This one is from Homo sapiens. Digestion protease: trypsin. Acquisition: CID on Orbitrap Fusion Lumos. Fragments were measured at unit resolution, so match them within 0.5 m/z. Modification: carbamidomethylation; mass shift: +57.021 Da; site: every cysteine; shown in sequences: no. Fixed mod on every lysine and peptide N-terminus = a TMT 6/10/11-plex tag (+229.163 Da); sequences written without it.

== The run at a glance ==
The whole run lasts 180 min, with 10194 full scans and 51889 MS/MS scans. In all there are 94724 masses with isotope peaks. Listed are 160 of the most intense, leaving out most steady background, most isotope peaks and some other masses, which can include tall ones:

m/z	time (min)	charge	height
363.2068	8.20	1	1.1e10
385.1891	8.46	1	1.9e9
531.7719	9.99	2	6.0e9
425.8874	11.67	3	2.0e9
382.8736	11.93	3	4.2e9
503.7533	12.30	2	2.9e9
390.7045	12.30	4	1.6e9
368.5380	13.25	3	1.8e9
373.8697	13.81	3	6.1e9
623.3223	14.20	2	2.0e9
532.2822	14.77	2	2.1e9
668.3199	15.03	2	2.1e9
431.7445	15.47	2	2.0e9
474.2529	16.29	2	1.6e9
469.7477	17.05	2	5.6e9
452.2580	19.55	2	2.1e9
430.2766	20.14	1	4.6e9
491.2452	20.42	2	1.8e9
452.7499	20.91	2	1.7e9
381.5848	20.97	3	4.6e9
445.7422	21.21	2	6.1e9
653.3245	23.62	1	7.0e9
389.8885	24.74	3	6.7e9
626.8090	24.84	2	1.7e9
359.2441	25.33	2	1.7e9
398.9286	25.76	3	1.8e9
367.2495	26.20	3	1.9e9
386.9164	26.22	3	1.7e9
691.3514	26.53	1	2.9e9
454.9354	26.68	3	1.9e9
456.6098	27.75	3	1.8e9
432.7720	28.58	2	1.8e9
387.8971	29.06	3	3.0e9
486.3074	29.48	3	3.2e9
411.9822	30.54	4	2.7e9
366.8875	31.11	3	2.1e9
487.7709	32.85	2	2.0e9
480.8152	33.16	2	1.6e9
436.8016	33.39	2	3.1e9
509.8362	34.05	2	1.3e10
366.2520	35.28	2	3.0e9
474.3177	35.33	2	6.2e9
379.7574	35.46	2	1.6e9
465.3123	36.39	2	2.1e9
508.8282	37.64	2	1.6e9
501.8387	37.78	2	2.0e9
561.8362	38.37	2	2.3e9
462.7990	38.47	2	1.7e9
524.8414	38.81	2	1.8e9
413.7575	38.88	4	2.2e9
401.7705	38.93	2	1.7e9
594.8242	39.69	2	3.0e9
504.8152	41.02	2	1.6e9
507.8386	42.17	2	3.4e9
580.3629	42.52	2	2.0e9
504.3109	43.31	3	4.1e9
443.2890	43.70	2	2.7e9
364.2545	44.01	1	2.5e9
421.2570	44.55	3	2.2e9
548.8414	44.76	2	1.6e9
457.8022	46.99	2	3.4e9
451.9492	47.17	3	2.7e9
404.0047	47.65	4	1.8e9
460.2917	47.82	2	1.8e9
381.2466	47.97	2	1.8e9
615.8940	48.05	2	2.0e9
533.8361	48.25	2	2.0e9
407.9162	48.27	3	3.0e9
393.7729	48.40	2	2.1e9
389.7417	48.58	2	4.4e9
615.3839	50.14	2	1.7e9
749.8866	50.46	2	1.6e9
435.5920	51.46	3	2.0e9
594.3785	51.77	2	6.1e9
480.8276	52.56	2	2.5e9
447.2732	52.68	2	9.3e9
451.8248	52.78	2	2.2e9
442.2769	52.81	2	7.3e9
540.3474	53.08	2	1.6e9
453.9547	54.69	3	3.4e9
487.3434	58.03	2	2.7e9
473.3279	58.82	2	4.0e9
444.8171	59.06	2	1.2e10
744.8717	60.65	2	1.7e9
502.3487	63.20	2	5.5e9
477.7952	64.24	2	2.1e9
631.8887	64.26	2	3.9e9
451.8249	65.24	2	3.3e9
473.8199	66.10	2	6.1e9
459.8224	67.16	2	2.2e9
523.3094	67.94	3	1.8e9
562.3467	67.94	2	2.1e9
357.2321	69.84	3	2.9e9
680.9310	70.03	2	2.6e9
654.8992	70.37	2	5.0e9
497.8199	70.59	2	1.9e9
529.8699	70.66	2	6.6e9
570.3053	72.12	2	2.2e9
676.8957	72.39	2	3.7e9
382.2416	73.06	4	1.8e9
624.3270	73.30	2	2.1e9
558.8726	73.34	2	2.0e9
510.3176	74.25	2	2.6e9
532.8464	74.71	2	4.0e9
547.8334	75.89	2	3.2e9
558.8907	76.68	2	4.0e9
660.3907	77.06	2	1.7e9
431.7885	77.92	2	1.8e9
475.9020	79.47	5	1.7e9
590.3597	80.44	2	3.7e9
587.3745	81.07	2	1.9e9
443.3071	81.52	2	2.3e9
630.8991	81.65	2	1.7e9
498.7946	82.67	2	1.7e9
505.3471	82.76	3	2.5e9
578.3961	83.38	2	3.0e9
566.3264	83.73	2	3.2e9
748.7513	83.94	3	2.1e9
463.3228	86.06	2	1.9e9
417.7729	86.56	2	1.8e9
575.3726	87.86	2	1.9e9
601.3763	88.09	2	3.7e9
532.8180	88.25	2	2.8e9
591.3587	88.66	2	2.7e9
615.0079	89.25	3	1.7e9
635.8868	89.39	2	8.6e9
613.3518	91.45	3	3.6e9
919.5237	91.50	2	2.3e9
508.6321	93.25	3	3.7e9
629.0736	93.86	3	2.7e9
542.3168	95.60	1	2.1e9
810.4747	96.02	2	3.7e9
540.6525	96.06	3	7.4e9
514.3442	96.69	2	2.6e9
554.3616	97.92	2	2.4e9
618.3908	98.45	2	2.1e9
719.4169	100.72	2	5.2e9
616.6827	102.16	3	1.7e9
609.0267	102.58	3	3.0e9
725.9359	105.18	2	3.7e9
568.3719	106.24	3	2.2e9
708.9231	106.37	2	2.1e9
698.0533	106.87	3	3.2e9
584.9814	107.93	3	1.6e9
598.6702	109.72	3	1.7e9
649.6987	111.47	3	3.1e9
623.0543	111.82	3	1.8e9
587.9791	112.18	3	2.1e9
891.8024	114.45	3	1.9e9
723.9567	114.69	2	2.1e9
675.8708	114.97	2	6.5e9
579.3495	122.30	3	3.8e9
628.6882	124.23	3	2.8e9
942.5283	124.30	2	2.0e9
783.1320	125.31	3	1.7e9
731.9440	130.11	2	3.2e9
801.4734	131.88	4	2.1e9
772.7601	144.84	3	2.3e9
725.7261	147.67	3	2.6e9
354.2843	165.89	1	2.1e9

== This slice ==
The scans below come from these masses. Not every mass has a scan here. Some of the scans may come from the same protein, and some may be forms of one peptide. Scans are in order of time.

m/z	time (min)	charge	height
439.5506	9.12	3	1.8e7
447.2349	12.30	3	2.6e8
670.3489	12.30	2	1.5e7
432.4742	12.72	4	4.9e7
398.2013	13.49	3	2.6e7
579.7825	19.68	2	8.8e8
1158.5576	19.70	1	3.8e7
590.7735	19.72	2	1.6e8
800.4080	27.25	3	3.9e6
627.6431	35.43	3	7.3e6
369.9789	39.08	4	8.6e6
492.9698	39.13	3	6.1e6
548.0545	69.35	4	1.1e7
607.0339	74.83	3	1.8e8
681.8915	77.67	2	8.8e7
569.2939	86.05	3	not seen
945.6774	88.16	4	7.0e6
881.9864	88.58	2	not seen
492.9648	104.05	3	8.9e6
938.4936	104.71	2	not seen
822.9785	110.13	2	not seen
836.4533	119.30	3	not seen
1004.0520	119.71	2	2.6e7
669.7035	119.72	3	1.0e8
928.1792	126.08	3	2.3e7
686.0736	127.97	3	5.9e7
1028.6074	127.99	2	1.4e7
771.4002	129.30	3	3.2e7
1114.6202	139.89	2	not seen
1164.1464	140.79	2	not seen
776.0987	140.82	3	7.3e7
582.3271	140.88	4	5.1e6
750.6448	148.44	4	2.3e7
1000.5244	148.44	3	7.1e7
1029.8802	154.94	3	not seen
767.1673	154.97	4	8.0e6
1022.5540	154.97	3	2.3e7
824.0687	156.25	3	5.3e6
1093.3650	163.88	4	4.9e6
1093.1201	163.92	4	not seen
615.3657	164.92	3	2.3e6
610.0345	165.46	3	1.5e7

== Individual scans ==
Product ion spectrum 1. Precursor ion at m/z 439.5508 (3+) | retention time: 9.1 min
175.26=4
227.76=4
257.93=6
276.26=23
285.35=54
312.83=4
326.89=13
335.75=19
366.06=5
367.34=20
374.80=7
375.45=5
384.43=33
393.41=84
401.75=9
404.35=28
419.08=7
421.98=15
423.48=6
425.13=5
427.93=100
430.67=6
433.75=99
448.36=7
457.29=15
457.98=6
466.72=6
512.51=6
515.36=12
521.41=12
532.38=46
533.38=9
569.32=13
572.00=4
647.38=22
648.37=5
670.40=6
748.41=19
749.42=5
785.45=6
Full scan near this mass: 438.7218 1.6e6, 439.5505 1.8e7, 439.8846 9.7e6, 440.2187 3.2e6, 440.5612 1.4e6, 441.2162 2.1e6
Putative peptide: HSDTDQQTR
ID confidence: very strong, 99%
Annotation:
175.26	y1
227.76	b2^2
276.26	y2
285.35	b3^2
326.89	b4-18^2
335.75	b4^2
367.34	b1
374.80	y6^2
384.43	b5-18^2
393.41	b5^2
404.35	y3
433.75	precursor-18^3
448.36	b6-18^2
457.29	b6^2
515.36	y4-17
521.41	b7^2
532.38	y4
533.38	y4+i
569.32	b3
572.00	b8^2
647.38	y5
648.37	y5+i
670.40	b4
748.41	y6
749.42	y6+i
785.45	b5

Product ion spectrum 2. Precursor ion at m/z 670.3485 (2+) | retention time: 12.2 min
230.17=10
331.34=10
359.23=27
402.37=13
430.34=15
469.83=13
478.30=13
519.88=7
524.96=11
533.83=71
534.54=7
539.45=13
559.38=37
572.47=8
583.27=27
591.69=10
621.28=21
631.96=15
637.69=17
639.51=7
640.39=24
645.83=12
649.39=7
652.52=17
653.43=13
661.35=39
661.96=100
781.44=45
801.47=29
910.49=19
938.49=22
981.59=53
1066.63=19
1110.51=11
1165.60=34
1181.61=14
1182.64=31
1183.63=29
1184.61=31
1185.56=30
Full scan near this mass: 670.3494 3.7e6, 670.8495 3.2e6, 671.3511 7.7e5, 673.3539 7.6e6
Putative peptide: EAENQHQVR
ID confidence: very strong, 99%
Annotation:
331.34	a1
359.23	b1
402.37	y3 or a2
430.34	b2
469.83	b6^2
533.83	b7^2
539.45	y4
559.38	b3
649.39	y5-18
661.35	precursor-18^2
781.44	y6
801.47	b5
910.49	y7
938.49	b6
981.59	y8
1066.63	b7
1165.60	b8

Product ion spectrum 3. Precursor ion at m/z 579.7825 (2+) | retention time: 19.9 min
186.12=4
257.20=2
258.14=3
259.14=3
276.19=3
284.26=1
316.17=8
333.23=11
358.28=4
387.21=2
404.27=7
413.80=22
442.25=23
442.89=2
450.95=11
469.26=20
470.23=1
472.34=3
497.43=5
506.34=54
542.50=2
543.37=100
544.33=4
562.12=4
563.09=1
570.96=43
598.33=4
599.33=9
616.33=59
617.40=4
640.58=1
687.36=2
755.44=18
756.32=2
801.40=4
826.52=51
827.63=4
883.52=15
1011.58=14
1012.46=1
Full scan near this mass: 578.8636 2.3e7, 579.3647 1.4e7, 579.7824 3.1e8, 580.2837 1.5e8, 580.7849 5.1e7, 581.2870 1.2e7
Putative peptide: QGGAPDAGQE
ID confidence: very strong, 99%
Annotation:
258.14	y2-18
276.19	y2
316.17	y3-17
333.23	y3
358.28	b1
404.27	y4
472.34	b3
543.37	b4
544.33	b4+i
570.96	precursor-18^2
598.33	y6-18
599.33	y6-17
616.33	y6
617.40	y6+i
687.36	y7
755.44	b6
756.32	b6+i
801.40	y9
826.52	b7
827.63	b7+i
883.52	b8
1011.58	b9
1012.46	b9+i

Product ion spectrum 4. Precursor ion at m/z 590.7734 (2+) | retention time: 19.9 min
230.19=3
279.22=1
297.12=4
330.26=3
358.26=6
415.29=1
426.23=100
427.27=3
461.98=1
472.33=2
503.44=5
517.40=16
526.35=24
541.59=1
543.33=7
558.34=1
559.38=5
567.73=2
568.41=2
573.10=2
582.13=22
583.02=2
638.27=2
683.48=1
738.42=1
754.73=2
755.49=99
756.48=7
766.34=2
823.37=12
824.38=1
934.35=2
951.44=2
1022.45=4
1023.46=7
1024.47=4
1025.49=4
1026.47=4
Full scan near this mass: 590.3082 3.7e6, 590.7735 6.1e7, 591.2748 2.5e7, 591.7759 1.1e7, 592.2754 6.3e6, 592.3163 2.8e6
Against scan 3, this peptide measures about 21.98 Da heavier. Recurring here: that scan's b1, b3, b4 and b6. Shifted by that mass: scan 3's y4 to 426.23, y6 to 638.27, y9 to 823.37.
Putative peptide: QGGAPDAGQE plus a sodium ion in place of a proton (+21.982 Da), site not determined
ID confidence: strong, 90%
Annotation:
330.26	a1
358.26	b1
415.29	b2
426.23	y4
427.27	y4+i
472.33	b3
526.35	b4-17
543.33	b4
582.13	precursor-18^2
638.27	y6
738.42	b6-17
755.49	b6
756.48	b6+i
823.37	y9
824.38	y9+i

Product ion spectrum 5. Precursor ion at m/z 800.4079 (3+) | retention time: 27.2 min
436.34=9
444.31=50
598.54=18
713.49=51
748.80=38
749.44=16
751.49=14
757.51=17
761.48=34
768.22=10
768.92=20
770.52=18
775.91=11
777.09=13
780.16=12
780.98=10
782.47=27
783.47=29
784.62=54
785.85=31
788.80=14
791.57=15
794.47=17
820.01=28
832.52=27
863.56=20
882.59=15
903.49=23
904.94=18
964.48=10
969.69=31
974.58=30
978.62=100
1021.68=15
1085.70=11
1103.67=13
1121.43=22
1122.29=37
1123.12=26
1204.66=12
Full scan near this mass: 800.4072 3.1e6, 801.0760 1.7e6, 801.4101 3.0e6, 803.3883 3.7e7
Putative peptide: QQQREPAQTEAAASTEPATR
ID confidence: very strong, 99%
Annotation:
444.31	y4
598.54	b8^2
713.49	b10^2
748.80	b11^2
761.48	y7
770.52	b4
784.62	b12^2
794.47	precursor-18^3
820.01	b13^2
832.52	y8
863.56	b14^2
882.59	b5-17
903.49	y9
969.69	b16-18^2
974.58	y10
978.62	b16^2 or b6-18
1021.68	y19^2
1103.67	y11
1204.66	y12

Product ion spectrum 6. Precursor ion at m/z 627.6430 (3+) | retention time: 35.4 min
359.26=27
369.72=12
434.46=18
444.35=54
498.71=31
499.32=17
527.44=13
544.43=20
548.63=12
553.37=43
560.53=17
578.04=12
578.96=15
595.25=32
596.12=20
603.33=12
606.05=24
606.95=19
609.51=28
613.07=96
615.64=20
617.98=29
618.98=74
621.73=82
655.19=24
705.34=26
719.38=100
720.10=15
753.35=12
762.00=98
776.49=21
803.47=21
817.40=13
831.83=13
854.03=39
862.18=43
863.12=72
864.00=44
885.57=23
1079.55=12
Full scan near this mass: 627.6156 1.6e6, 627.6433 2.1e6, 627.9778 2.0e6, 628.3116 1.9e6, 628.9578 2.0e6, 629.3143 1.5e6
Putative peptide: EPAQTEAAASTEPATR and a sodium ion in place of a proton (+21.982 Da), position not fixed by the fragments
ID confidence: weak, 40%
Other contenders: other - weak, 60%
Annotation:
359.26	b1
444.35	y4
498.71	y10^2
527.44	b3
595.25	y5
621.73	precursor-18^3
655.19	b4
719.38	b12^2
762.00	y15^2
803.47	b14^2
854.03	b15^2
885.57	b6

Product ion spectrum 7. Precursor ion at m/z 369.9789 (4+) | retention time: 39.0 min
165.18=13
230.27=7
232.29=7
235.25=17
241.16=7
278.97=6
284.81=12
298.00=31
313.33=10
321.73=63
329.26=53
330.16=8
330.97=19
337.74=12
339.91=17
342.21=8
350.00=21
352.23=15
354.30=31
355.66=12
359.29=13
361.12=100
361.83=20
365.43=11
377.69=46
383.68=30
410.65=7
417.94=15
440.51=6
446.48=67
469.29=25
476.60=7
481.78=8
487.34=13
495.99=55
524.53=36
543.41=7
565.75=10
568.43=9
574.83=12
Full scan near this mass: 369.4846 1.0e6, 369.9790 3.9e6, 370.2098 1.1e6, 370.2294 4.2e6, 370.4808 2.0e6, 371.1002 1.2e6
Putative peptide: RVVHLGVGTPGR
ID confidence: very strong, 99%
Annotation:
165.18	y3^2
232.29	y2
298.00	b6^3
329.26	y3
361.12	b4^2
383.68	b9^3
417.94	b5^2
446.48	b6^2
469.29	y5-18
487.34	y5
495.99	b7^2
524.53	b8^2
574.83	b9^2

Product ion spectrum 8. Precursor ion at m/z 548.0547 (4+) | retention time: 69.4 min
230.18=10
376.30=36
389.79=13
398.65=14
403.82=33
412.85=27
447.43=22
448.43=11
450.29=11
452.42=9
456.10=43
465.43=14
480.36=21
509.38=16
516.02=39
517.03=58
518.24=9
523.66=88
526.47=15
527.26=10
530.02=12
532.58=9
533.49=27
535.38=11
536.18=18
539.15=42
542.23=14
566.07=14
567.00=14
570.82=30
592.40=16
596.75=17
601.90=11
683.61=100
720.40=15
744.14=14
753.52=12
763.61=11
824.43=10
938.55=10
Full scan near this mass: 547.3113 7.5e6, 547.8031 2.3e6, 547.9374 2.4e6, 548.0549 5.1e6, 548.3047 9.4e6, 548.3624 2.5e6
Putative peptide: HLPSCPDKGFTDK
ID confidence: strong, 95%
Annotation:
376.30	y1
412.85	b5^2
452.42	a2 or b6-18^2
456.10	y8^3
465.43	b8^3
480.36	b2
533.49	b10^3
570.82	y11^3
592.40	y3
683.61	y8^2
763.61	y9^2
824.43	b5

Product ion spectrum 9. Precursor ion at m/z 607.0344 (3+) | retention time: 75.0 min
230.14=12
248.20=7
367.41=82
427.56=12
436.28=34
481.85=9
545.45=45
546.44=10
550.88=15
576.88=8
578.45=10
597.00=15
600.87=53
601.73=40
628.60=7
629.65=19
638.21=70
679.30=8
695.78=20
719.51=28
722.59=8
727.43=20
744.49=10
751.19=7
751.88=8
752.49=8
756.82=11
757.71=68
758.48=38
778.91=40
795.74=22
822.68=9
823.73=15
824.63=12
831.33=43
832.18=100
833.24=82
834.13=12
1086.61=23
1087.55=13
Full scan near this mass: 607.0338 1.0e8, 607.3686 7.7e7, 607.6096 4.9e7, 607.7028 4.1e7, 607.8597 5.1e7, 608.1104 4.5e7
Putative peptide: SLDQAINDKK
ID confidence: very strong, 99%
Annotation:
367.41	y2^2
481.85	y4^2
545.45	b3
546.44	b3+i
638.21	y7^2
695.78	y8^2
722.59	b9^2
744.49	b5
751.88	y9^2
1086.61	b8
1087.55	b8+i

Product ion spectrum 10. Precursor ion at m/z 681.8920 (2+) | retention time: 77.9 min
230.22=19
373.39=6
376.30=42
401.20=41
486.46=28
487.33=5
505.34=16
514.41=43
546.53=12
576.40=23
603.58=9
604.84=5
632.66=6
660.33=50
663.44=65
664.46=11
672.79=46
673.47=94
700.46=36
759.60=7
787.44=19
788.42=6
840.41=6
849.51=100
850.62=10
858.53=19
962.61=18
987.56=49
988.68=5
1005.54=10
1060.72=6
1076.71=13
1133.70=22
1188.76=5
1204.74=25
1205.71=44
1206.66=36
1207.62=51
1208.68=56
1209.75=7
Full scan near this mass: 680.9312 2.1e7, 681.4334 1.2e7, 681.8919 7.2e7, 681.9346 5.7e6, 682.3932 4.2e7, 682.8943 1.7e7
Putative peptide: GNIWSAEK
ID confidence: very strong, 99%
Annotation:
373.39	a2
376.30	y1
401.20	b2
486.46	a3
505.34	y2
514.41	b3
576.40	y3
663.44	y4
664.46	y4+i
672.79	precursor-18^2
700.46	b4
759.60	a5
787.44	b5
788.42	b5+i
840.41	b6-18
849.51	y5
850.62	y5+i
858.53	b6
962.61	y6
987.56	b7
988.68	b7+i
1076.71	y7

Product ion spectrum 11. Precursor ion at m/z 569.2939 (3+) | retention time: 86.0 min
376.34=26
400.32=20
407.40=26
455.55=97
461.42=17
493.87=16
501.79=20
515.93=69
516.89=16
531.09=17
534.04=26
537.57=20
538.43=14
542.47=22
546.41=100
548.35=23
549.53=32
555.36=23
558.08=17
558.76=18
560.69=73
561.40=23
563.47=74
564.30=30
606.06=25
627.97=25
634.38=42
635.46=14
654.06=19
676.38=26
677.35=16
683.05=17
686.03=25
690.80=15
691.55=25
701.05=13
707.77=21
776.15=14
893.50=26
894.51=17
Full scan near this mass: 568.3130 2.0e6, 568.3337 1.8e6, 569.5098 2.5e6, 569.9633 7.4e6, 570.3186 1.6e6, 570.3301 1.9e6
Putative peptide: EQFMQHLYPQR
ID confidence: strong, 90%
Annotation:
400.32	y3
407.40	y6^2 or y9^3
515.93	b6^2
634.38	b3
635.46	b3+i
654.06	b8^2
676.38	y5
893.50	b5
894.51	b5+i

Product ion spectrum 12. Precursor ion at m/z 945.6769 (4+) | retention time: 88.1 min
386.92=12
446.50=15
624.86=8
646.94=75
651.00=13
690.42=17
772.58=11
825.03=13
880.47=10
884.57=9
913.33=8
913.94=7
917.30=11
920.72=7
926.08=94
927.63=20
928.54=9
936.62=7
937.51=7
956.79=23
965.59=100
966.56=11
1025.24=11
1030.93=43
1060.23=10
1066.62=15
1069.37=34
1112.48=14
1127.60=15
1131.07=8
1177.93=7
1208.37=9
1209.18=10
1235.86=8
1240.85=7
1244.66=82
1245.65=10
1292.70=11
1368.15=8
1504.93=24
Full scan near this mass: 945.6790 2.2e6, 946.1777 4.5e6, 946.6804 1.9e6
Putative peptide: TDEDRTVMDGGLESDGPNMTENGLEDESRPQR
ID confidence: strong, 90%
Annotation:
386.92	y6^2
446.50	b2
646.94	b9^2
651.00	y11^2
690.42	b4
772.58	y6
825.03	b13^2
926.08	b15^2
956.79	y17-18^2
965.59	y17^2
1030.93	y28^3
1060.23	b18^2
1066.62	y19^2
1069.37	y29^3
1131.07	y20^2
1177.93	b8
1235.86	y23-18^2
1240.85	b21^2
1244.66	y23^2
1292.70	b9
1504.93	b26^2

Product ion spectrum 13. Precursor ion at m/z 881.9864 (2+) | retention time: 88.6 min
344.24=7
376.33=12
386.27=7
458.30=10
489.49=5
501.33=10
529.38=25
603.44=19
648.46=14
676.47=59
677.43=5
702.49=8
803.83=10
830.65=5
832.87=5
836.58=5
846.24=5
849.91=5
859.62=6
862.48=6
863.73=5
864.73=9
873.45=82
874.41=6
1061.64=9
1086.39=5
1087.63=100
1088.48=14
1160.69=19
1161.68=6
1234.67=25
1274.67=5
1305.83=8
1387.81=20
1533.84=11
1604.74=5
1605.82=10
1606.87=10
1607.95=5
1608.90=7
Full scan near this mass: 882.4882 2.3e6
Putative peptide: NNAFPCQVNIK
ID confidence: very strong, 99%
Annotation:
344.24	b1
376.33	y1
458.30	b2
489.49	y2
501.33	a3
529.38	b3
603.44	y3
648.46	a4
676.47	b4
677.43	b4+i
702.49	y4
830.65	y5
873.45	precursor-18^2
1061.64	b7
1087.63	y7
1088.48	y7+i
1160.69	b8
1161.68	b8+i
1234.67	y8
1274.67	b9
1305.83	y9
1387.81	b10

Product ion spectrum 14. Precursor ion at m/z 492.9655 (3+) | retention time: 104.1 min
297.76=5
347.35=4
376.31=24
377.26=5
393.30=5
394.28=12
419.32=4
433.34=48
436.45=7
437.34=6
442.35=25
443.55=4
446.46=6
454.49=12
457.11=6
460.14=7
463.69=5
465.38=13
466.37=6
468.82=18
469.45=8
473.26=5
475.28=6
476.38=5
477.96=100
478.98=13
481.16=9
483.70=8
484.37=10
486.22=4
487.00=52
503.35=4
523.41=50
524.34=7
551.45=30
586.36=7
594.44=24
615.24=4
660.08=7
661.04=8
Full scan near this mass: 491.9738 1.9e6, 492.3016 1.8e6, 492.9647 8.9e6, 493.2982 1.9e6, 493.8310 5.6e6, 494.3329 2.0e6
Putative peptide: NELPTVAFK
ID confidence: very strong, 99%
Annotation:
347.35	y4^2
376.31	y1
377.26	y1+i
433.34	b6-18^2
442.35	b6^2
446.46	y6^2
468.82	b7-18^2
473.26	b2
477.96	b7^2
487.00	precursor-18^3
523.41	y2
524.34	y2+i
551.45	b8^2
586.36	b3
594.44	y3

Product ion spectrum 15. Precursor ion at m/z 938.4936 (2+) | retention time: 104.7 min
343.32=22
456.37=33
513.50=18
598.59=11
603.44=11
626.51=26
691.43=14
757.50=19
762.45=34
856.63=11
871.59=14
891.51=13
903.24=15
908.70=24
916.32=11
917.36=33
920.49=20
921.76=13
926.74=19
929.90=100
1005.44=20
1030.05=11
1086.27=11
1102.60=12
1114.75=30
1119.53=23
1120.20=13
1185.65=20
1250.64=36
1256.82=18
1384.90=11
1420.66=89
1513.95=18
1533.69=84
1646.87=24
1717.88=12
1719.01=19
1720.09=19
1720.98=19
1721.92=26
Putative peptide: LIGLMNNEAAQESTR
ID confidence: very strong, 99%
Annotation:
343.32	b1
456.37	b2
513.50	b3
598.59	a4
626.51	b4
691.43	y6
757.50	b5
762.45	y7
871.59	b6
891.51	y8
929.90	precursor-18^2
1005.44	y9
1102.60	y10-17
1114.75	b8
1119.53	y10
1185.65	b9
1250.64	y11
1256.82	b10
1384.90	b11
1420.66	y13
1513.95	b12
1533.69	y14

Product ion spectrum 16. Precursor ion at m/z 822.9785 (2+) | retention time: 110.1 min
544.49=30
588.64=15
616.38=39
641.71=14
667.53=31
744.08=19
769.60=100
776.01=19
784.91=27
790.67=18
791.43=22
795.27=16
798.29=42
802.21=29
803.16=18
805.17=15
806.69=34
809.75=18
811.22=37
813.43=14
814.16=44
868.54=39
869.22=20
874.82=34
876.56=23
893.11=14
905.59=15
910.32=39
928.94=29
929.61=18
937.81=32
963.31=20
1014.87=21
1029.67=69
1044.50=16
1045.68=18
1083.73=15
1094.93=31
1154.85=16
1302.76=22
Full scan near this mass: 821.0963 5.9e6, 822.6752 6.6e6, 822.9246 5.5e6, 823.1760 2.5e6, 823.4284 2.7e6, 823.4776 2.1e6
Putative peptide: ISWPYPQPAK
ID confidence: strong, 90%
Annotation:
544.49	y3
616.38	b3
769.60	y5
814.16	precursor-18^2
876.56	b5
1029.67	y7
1083.73	b7-18
1302.76	y9

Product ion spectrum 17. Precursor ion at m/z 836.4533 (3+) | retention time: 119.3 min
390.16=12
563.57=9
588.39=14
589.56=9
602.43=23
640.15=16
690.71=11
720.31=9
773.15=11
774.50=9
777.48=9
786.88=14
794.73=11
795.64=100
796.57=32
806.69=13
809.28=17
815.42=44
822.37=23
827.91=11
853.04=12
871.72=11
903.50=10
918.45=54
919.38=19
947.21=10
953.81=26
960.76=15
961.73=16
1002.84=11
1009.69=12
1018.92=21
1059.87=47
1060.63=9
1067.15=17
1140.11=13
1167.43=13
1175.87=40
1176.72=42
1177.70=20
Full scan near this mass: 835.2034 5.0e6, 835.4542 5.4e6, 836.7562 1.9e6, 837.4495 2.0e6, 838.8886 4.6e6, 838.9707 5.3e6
Putative peptide: CPDNSDPLTSMKDVLK
ID confidence: very strong, 99%
Annotation:
390.16	b1
588.39	y3
602.43	b3
640.15	y7^2
690.71	y8^2
795.64	y10^2
853.04	y11^2
918.45	b6
919.38	b6+i
953.81	y13^2
960.76	b13^2
1059.87	y15^2

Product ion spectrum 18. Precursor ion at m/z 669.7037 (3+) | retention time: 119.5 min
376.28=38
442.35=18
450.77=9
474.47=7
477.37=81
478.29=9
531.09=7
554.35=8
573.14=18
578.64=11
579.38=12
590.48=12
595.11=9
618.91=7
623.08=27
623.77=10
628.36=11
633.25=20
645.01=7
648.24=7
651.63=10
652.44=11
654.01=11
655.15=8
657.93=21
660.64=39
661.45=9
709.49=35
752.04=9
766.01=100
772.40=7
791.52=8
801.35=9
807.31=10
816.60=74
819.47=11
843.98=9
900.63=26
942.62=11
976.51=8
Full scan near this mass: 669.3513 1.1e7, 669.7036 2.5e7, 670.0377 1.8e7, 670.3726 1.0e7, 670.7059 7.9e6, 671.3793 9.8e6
Putative peptide: VIPDFVCQGGDITK
ID confidence: very strong, 99%
Annotation:
376.28	y1
442.35	b2
474.47	y7^2
477.37	y2
478.29	y2+i
531.09	b7^2
554.35	y8^2
590.48	y3
595.11	b8^2 or y9-18^2
709.49	b11^2
766.01	b12^2
816.60	b13^2
819.47	y6
900.63	b6

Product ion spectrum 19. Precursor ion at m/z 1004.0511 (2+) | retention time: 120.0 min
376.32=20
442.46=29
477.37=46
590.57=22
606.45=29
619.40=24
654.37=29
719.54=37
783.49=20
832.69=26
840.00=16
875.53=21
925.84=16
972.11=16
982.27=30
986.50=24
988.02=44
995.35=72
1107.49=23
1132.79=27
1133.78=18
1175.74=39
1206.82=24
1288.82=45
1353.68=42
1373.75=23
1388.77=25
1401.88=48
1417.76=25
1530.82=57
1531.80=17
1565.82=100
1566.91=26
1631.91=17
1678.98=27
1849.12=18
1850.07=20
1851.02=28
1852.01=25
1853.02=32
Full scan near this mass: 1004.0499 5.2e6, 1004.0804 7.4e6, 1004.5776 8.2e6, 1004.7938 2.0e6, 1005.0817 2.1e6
The same neutral mass as scan 18, in a different charge state. The peaks in common include that scan's b2, y1, y2 and y3.
Putative peptide: VIPDFVCQGGDITK
ID confidence: very strong, 99%
Annotation:
376.32	y1
442.46	b2
477.37	y2
590.57	y3
654.37	b4
783.49	b5-18
840.00	y13^2
995.35	precursor-18^2
1107.49	y8
1206.82	y9
1353.68	y10
1417.76	b11
1530.82	b12
1531.80	b12+i
1565.82	y12
1566.91	y12+i
1631.91	b13
1678.98	y13

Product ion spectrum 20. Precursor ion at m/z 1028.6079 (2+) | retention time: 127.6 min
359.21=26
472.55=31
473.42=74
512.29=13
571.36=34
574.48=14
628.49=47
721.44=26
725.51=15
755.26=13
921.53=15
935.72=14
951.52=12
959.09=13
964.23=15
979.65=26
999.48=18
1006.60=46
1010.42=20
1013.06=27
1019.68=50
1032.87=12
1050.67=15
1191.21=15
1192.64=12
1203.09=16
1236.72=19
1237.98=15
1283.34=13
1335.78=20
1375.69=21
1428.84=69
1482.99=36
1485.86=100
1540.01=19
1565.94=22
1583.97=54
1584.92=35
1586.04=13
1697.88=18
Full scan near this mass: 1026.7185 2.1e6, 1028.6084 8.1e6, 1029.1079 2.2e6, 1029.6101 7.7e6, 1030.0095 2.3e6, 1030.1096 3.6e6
Putative peptide: ELVGPPLAETVFTPK
ID confidence: very strong, 99%
Annotation:
359.21	b1
473.42	y2
571.36	b3
574.48	y3
628.49	b4
721.44	y4
725.51	b5
921.53	y6
935.72	b7
1006.60	b8
1019.68	precursor-18^2
1050.67	y7
1236.72	b10
1335.78	b11
1428.84	y11
1482.99	b12
1485.86	y12
1565.94	b13-18
1583.97	b13
1584.92	y13
1586.04	y13+i
1697.88	y14

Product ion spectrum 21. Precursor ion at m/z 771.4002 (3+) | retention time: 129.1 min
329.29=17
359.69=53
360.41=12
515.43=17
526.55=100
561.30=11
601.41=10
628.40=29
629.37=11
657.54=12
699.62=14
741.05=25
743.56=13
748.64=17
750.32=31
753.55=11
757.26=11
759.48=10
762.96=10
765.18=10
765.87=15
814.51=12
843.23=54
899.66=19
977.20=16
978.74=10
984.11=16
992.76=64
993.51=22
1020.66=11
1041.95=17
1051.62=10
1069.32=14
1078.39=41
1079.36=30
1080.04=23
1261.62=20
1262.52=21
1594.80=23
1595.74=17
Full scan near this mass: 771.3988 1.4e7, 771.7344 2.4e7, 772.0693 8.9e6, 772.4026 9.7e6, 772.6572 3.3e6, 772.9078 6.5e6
Putative peptide: VWLWTACDFADGERK
ID confidence: very strong, 99%
Annotation:
329.29	b1
359.69	y4^2
515.43	b2 or y2-17
526.55	y7^2
628.40	b3
629.37	b3+i
699.62	y10^2
750.32	y11^2
814.51	b4
843.23	y12^2
899.66	y13^2
992.76	y14^2
1051.62	y7
1261.62	b8
1594.80	b11
1595.74	b11+i

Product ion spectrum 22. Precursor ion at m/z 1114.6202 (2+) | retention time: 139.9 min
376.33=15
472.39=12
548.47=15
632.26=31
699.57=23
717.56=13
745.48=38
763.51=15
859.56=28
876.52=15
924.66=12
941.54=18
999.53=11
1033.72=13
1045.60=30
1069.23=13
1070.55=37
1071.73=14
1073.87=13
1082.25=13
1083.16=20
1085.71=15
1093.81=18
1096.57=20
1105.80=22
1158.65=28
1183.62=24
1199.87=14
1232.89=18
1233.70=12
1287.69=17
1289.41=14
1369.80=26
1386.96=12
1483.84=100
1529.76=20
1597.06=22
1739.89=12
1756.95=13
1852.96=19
Putative peptide: LECLPVELGECPLLK
ID confidence: very strong, 99%
Annotation:
376.33	y1
472.39	b2
632.26	b3
699.57	y4
745.48	b4
859.56	y5
941.54	b6
1045.60	y7
1070.55	b7
1071.73	b7+i
1105.80	precursor-18^2
1158.65	y8
1183.62	b8
1287.69	y9
1369.80	b10 or y10-17
1386.96	y10
1483.84	y11
1529.76	b11
1597.06	y12
1739.89	b13
1756.95	y13
1852.96	b14

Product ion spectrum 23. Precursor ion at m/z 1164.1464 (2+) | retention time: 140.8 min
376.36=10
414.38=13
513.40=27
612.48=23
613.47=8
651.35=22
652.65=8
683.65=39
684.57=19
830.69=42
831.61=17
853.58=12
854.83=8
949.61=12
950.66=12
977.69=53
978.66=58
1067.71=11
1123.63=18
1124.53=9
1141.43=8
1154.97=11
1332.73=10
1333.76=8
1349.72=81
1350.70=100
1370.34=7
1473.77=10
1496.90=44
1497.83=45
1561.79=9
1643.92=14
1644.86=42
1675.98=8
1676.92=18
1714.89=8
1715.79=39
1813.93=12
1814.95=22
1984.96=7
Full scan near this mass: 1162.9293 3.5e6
Putative peptide: IAVVAFFPENGVSDFQK picked at isotope +1
ID confidence: very strong, 98%
Annotation:
376.36	y1
414.38	b2
513.40	b3
612.48	b4
613.47	b4+i
651.35	y3
683.65	b5
684.57	b5+i
830.69	b6
831.61	b6+i
853.58	y5
949.61	a7
977.69	b7
1123.63	y8
1124.53	y8+i
1154.97	precursor-18^2
1332.73	y10-17
1333.76	y10-17+i
1349.72	y10
1473.77	b12
1496.90	y11
1497.83	y11+i
1643.92	y12
1675.98	b14
1714.89	y13
1813.93	y14

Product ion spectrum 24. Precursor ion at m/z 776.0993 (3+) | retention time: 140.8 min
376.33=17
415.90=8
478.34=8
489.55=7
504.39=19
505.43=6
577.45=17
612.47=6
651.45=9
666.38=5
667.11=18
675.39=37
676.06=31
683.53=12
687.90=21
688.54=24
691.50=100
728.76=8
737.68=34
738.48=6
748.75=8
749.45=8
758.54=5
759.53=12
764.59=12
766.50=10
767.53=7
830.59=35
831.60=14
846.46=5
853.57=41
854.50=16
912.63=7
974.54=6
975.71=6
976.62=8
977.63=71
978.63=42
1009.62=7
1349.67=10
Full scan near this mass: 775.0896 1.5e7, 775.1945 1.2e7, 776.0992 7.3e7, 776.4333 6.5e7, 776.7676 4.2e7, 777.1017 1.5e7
Putative peptide: IAVVAFFPENGVSDFQK
ID confidence: very strong, 99%
Annotation:
376.33	y1
415.90	b6^2
489.55	b7^2
504.39	y2
612.47	b4
651.45	y3
666.38	y10-18^2
675.39	y10^2
683.53	b5
687.90	b11^2
728.76	b12-18^2
737.68	b12^2
766.50	y4
830.59	b6
831.60	b6+i
853.57	y5
854.50	y5+i
977.63	b7
978.63	b7+i
1009.62	y7
1349.67	y10

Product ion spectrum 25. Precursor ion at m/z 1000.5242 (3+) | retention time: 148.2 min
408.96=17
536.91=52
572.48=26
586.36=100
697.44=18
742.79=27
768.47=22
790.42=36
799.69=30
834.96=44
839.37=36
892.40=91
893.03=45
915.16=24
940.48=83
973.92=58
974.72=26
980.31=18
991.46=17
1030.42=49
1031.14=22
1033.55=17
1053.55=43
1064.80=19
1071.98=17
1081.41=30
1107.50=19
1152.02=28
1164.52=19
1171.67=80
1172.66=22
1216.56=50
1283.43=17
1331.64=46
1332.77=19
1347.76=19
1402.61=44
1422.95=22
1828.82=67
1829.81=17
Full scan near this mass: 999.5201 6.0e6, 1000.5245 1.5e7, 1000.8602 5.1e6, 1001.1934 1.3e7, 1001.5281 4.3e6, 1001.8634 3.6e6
Putative peptide: EKQPMVPESLADYITAAYVEMR
ID confidence: very strong, 99%
Annotation:
536.91	b5^2
586.36	b6^2
697.44	y5
742.79	b9^2
768.47	y6
799.69	b10^2
834.96	b11^2
839.37	y7
892.40	b12^2
915.16	y16^2
940.48	y8
973.92	b13^2
1030.42	b14^2 or y18^2
1053.55	y9
1071.98	b15-18^2
1081.41	b15^2
1107.50	b16-18^2
1152.02	b17^2
1171.67	b6
1172.66	b6+i
1216.56	y10
1283.43	b19^2
1331.64	y11
1332.77	y11+i
1347.76	b20^2
1402.61	y12
1828.82	y16
1829.81	y16+i

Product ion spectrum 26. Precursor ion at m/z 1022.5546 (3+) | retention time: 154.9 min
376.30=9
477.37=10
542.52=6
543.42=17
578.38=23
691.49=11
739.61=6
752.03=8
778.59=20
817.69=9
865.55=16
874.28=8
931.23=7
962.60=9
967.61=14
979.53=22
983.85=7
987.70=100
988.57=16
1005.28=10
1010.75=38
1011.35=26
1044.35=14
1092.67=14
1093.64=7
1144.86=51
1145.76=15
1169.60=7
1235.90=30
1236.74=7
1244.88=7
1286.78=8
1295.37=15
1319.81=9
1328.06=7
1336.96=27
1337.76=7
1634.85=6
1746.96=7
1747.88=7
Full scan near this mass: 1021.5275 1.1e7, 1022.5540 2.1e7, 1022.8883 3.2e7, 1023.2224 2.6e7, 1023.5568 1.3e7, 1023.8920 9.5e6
Putative peptide: ISIPVDISDSDMMLNIINSSITTK
ID confidence: very strong, 99%
Annotation:
376.30	y1
477.37	y2
543.42	b3
578.38	y3
691.49	y4
739.61	b5
752.03	b12^2
778.59	y5
817.69	b13^2
865.55	y6
874.28	b14^2
931.23	b15^2
962.60	y7-17
967.61	b7
979.53	y7
987.70	b16^2
1044.35	b17^2
1092.67	y8
1093.64	y8+i
1144.86	b19^2
1169.60	b9
1235.90	b21-18^2
1244.88	b21^2
1295.37	b22^2
1319.81	y10
1336.96	b23-18^2
1746.96	b14
1747.88	b14+i

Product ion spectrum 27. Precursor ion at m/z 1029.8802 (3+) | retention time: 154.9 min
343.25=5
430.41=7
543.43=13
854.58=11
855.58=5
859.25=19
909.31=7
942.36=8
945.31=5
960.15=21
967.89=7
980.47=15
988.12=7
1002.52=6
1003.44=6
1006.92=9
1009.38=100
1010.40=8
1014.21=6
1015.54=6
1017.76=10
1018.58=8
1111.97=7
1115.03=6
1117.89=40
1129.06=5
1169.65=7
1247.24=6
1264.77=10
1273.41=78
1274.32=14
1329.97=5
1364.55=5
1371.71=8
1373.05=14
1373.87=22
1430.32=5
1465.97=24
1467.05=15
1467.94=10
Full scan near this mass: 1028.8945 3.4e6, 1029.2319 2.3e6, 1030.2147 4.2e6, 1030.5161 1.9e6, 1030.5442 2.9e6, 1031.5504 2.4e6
Putative peptide: no peptide assigned

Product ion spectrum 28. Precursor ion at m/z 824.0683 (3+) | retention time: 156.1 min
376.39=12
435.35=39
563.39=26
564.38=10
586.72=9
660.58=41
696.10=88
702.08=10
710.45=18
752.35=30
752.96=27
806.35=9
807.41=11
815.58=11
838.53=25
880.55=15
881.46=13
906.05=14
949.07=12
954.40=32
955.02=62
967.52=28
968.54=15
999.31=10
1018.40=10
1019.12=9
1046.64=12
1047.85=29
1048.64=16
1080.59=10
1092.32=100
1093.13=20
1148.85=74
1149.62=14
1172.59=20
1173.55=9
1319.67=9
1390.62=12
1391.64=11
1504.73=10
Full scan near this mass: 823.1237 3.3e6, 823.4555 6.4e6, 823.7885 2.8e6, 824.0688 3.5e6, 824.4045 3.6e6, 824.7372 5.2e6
Putative peptide: MENEFYEFALEQFQFIR
ID confidence: very strong, 99%
Annotation:
435.35	y3
563.39	y4
564.38	y4+i
660.58	b8^2
696.10	b9^2
710.45	y5
752.35	b10^2
838.53	y6
880.55	b5
954.40	b13^2
967.52	y7
968.54	y7+i
1018.40	b14^2
1046.64	y16-18^2
1080.59	y8
1092.32	b15^2
1148.85	b16^2
1172.59	b7
1173.55	b7+i
1319.67	b8
1390.62	b9
1391.64	b9+i

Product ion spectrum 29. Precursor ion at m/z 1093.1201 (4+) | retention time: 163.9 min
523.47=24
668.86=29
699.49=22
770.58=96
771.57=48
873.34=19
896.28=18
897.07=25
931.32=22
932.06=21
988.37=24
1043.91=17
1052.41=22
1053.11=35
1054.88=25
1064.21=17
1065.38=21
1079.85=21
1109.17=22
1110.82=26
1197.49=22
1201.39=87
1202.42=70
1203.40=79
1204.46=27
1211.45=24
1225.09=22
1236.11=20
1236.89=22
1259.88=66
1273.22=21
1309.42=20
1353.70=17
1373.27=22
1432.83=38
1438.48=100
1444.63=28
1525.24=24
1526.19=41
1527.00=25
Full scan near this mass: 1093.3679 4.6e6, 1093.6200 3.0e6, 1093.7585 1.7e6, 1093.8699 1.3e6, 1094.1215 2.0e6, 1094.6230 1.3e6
Putative peptide: LSVVAAPPVGSIGECSVISTIQLADQVLPHLLEVDRK
ID confidence: strong, 90%
Annotation:
699.49	b5
770.58	b6
771.57	b6+i
988.37	y15^2 or y6
1052.41	y16^2
1525.24	y25^2

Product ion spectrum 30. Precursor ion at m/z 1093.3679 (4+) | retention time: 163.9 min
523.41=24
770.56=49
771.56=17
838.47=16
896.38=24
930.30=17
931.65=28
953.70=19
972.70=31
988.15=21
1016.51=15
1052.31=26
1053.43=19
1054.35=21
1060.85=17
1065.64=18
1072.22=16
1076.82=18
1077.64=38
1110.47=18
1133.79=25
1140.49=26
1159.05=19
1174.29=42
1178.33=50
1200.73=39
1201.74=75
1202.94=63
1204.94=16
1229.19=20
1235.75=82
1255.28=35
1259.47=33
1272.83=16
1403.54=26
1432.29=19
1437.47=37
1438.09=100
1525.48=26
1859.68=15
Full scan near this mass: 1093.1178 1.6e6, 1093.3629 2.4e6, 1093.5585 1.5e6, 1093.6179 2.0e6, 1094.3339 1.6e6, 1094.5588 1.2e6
Putative peptide: LSVVAAPPVGSIGECSVISTIQLADQVLPHLLEVDRK picked at isotope +1
ID confidence: strong, 90%
Annotation:
770.56	b6
771.56	b6+i
838.47	y12^2
931.65	y14^2
988.15	y15^2
1052.31	y16^2
1077.64	b20^2
1159.05	y18^2
1200.73	y31^3
1259.47	y20^2
1432.29	y23^2
1525.48	y25^2

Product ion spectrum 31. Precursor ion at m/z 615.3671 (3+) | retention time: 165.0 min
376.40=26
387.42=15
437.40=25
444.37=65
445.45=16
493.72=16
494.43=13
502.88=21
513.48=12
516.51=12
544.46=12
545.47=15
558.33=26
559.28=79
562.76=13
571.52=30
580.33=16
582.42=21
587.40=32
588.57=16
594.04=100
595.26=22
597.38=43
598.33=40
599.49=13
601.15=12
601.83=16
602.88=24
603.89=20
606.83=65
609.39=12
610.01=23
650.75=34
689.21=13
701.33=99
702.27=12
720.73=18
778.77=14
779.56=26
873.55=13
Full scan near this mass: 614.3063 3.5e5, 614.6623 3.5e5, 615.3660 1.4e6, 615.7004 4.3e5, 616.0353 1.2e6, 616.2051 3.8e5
Putative peptide: QVVM(+15.99)AVLEALTGVLR
ID confidence: strong, 90%
Annotation:
387.42	y3
444.37	y4
445.45	y4+i
493.72	b7^2
545.47	y5
558.33	b8^2
571.52	y11^2
594.04	b9^2
650.75	b10^2
701.33	b11^2
873.55	b6

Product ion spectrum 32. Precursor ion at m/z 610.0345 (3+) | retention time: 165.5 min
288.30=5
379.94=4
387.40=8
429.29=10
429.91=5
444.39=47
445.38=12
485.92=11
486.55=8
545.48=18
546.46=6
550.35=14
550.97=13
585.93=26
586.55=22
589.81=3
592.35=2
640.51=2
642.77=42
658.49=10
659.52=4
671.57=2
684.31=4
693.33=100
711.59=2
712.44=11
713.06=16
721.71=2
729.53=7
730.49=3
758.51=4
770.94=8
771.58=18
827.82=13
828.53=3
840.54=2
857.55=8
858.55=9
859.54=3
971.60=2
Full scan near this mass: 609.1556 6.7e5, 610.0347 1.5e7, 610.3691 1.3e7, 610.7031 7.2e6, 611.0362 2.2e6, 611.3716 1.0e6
Relative to scan 31, the neutral mass is about 16.00 Da lighter. The peaks in common include scan 31's y3, y4 and y5. Shifted by that mass, divided by the ion's charge: scan 31's b6 to 857.55, b7^2 to 485.92, b8^2 to 550.35, b9^2 to 585.93, b10^2 to 642.77.
Putative peptide: QVVMAVLEALTGVLR
ID confidence: very strong, 99%
Annotation:
288.30	y2
387.40	y3
429.29	a2 or b6^2
429.91	y8^2
444.39	y4
445.38	y4+i
485.92	b7^2
486.55	y9^2
545.48	y5
546.46	y5+i
550.35	b8^2
585.93	b9^2
640.51	y6-18
642.77	b10^2
658.49	y6
693.33	b11^2
711.59	y7-18
712.44	b12-18^2 or y7-17
721.71	b12^2
729.53	y7
758.51	b5
770.94	b13^2
827.82	b14^2
857.55	b6
858.55	y8
859.54	y8+i
971.60	y9

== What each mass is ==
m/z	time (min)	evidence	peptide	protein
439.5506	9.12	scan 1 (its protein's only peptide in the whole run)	HSDTDQQTR	AP1AR (rests on one peptide)
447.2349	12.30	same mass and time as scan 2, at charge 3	EAENQHQVR	SLC27A4
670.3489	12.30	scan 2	EAENQHQVR	SLC27A4
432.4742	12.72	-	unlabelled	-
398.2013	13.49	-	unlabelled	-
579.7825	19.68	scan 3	QGGAPDAGQE	CCT3
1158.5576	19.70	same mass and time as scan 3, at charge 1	QGGAPDAGQE	CCT3
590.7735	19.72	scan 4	QGGAPDAGQE plus a sodium ion in place of a proton (+21.982 Da), site not determined	CCT3
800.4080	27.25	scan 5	QQQREPAQTEAAASTEPATR	DDX51
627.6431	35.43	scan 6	EPAQTEAAASTEPATR, carrying a sodium ion in place of a proton (+21.982 Da) at an undetermined site (only a guess)	DDX51, if the peptide is right
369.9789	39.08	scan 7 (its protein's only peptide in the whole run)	RVVHLGVGTPGR	CMSS1 (rests on one peptide)
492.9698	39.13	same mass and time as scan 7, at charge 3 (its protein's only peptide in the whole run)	RVVHLGVGTPGR	CMSS1 (rests on one peptide)
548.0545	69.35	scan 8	HLPSCPDKGFTDK	SLC27A4
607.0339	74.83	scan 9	SLDQAINDKK	SMC3
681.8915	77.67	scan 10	GNIWSAEK	ANLN
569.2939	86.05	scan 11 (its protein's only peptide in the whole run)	EQFMQHLYPQR	TYW5 (rests on one peptide)
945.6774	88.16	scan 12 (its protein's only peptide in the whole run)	TDEDRTVMDGGLESDGPNMTENGLEDESRPQR	FXR2 (rests on one peptide)
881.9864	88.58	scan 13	NNAFPCQVNIK	ANLN
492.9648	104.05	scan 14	NELPTVAFK	GNL3L
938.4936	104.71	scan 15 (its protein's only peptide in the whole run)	LIGLMNNEAAQESTR	VRK2 (rests on one peptide)
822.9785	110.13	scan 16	ISWPYPQPAK	GNL3L
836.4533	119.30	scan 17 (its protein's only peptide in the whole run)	CPDNSDPLTSMKDVLK	MYO9B (rests on one peptide)
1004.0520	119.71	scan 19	VIPDFVCQGGDITK	RANBP2
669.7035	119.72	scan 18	VIPDFVCQGGDITK	RANBP2
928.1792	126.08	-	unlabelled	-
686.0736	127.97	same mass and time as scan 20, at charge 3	ELVGPPLAETVFTPK	RANBP2
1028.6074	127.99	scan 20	ELVGPPLAETVFTPK	RANBP2
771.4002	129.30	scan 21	VWLWTACDFADGERK	RANBP2
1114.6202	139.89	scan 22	LECLPVELGECPLLK	LRRC8A
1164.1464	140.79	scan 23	IAVVAFFPENGVSDFQK picked at isotope +1	THNSL1
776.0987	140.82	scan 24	IAVVAFFPENGVSDFQK	THNSL1
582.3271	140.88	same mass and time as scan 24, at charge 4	IAVVAFFPENGVSDFQK	THNSL1
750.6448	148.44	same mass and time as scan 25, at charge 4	EKQPMVPESLADYITAAYVEMR	MCM7
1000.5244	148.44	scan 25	EKQPMVPESLADYITAAYVEMR	MCM7
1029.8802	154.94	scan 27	unlabelled	-
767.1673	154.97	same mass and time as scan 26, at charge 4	ISIPVDISDSDMMLNIINSSITTK	CCT3
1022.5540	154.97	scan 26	ISIPVDISDSDMMLNIINSSITTK	CCT3
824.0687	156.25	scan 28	MENEFYEFALEQFQFIR	HS2ST1
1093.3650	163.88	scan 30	LSVVAAPPVGSIGECSVISTIQLADQVLPHLLEVDRK picked at isotope +1	NHLRC3
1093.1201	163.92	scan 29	LSVVAAPPVGSIGECSVISTIQLADQVLPHLLEVDRK	NHLRC3
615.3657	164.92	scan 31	QVVM(+15.99)AVLEALTGVLR	IPO4
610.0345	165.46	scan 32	QVVMAVLEALTGVLR	IPO4

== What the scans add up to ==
- Scans 2 and 8: 2 peptides of Long-chain fatty acid transport protein 4 (SLC27A4, Q6P1M0). These scans cover residues 228-240 and 348-356 of its 643 residues.
- Scans 3, 4 and 26: 2 peptides of T-complex protein 1 subunit gamma (CCT3, P49368). These scans cover residues 140-163 and 536-545 of its 545 residues.
- Scans 10 and 13: 2 peptides of Anillin (ANLN, Q9NQW6). These scans cover residues 445-452 and 707-717 of its 1124 residues.
- Scans 14 and 16: 2 peptides of Guanine nucleotide-binding protein-like 3-like protein (GNL3L, Q9NVN8). These scans cover residues 21-30 and 192-200 of its 582 residues.
- Scans 18, 19, 20 and 21: 3 peptides of E3 SUMO-protein ligase RanBP2 (RANBP2, P49792). These scans cover residues 1384-1398, 2401-2415 and 3116-3129 of its 3224 residues.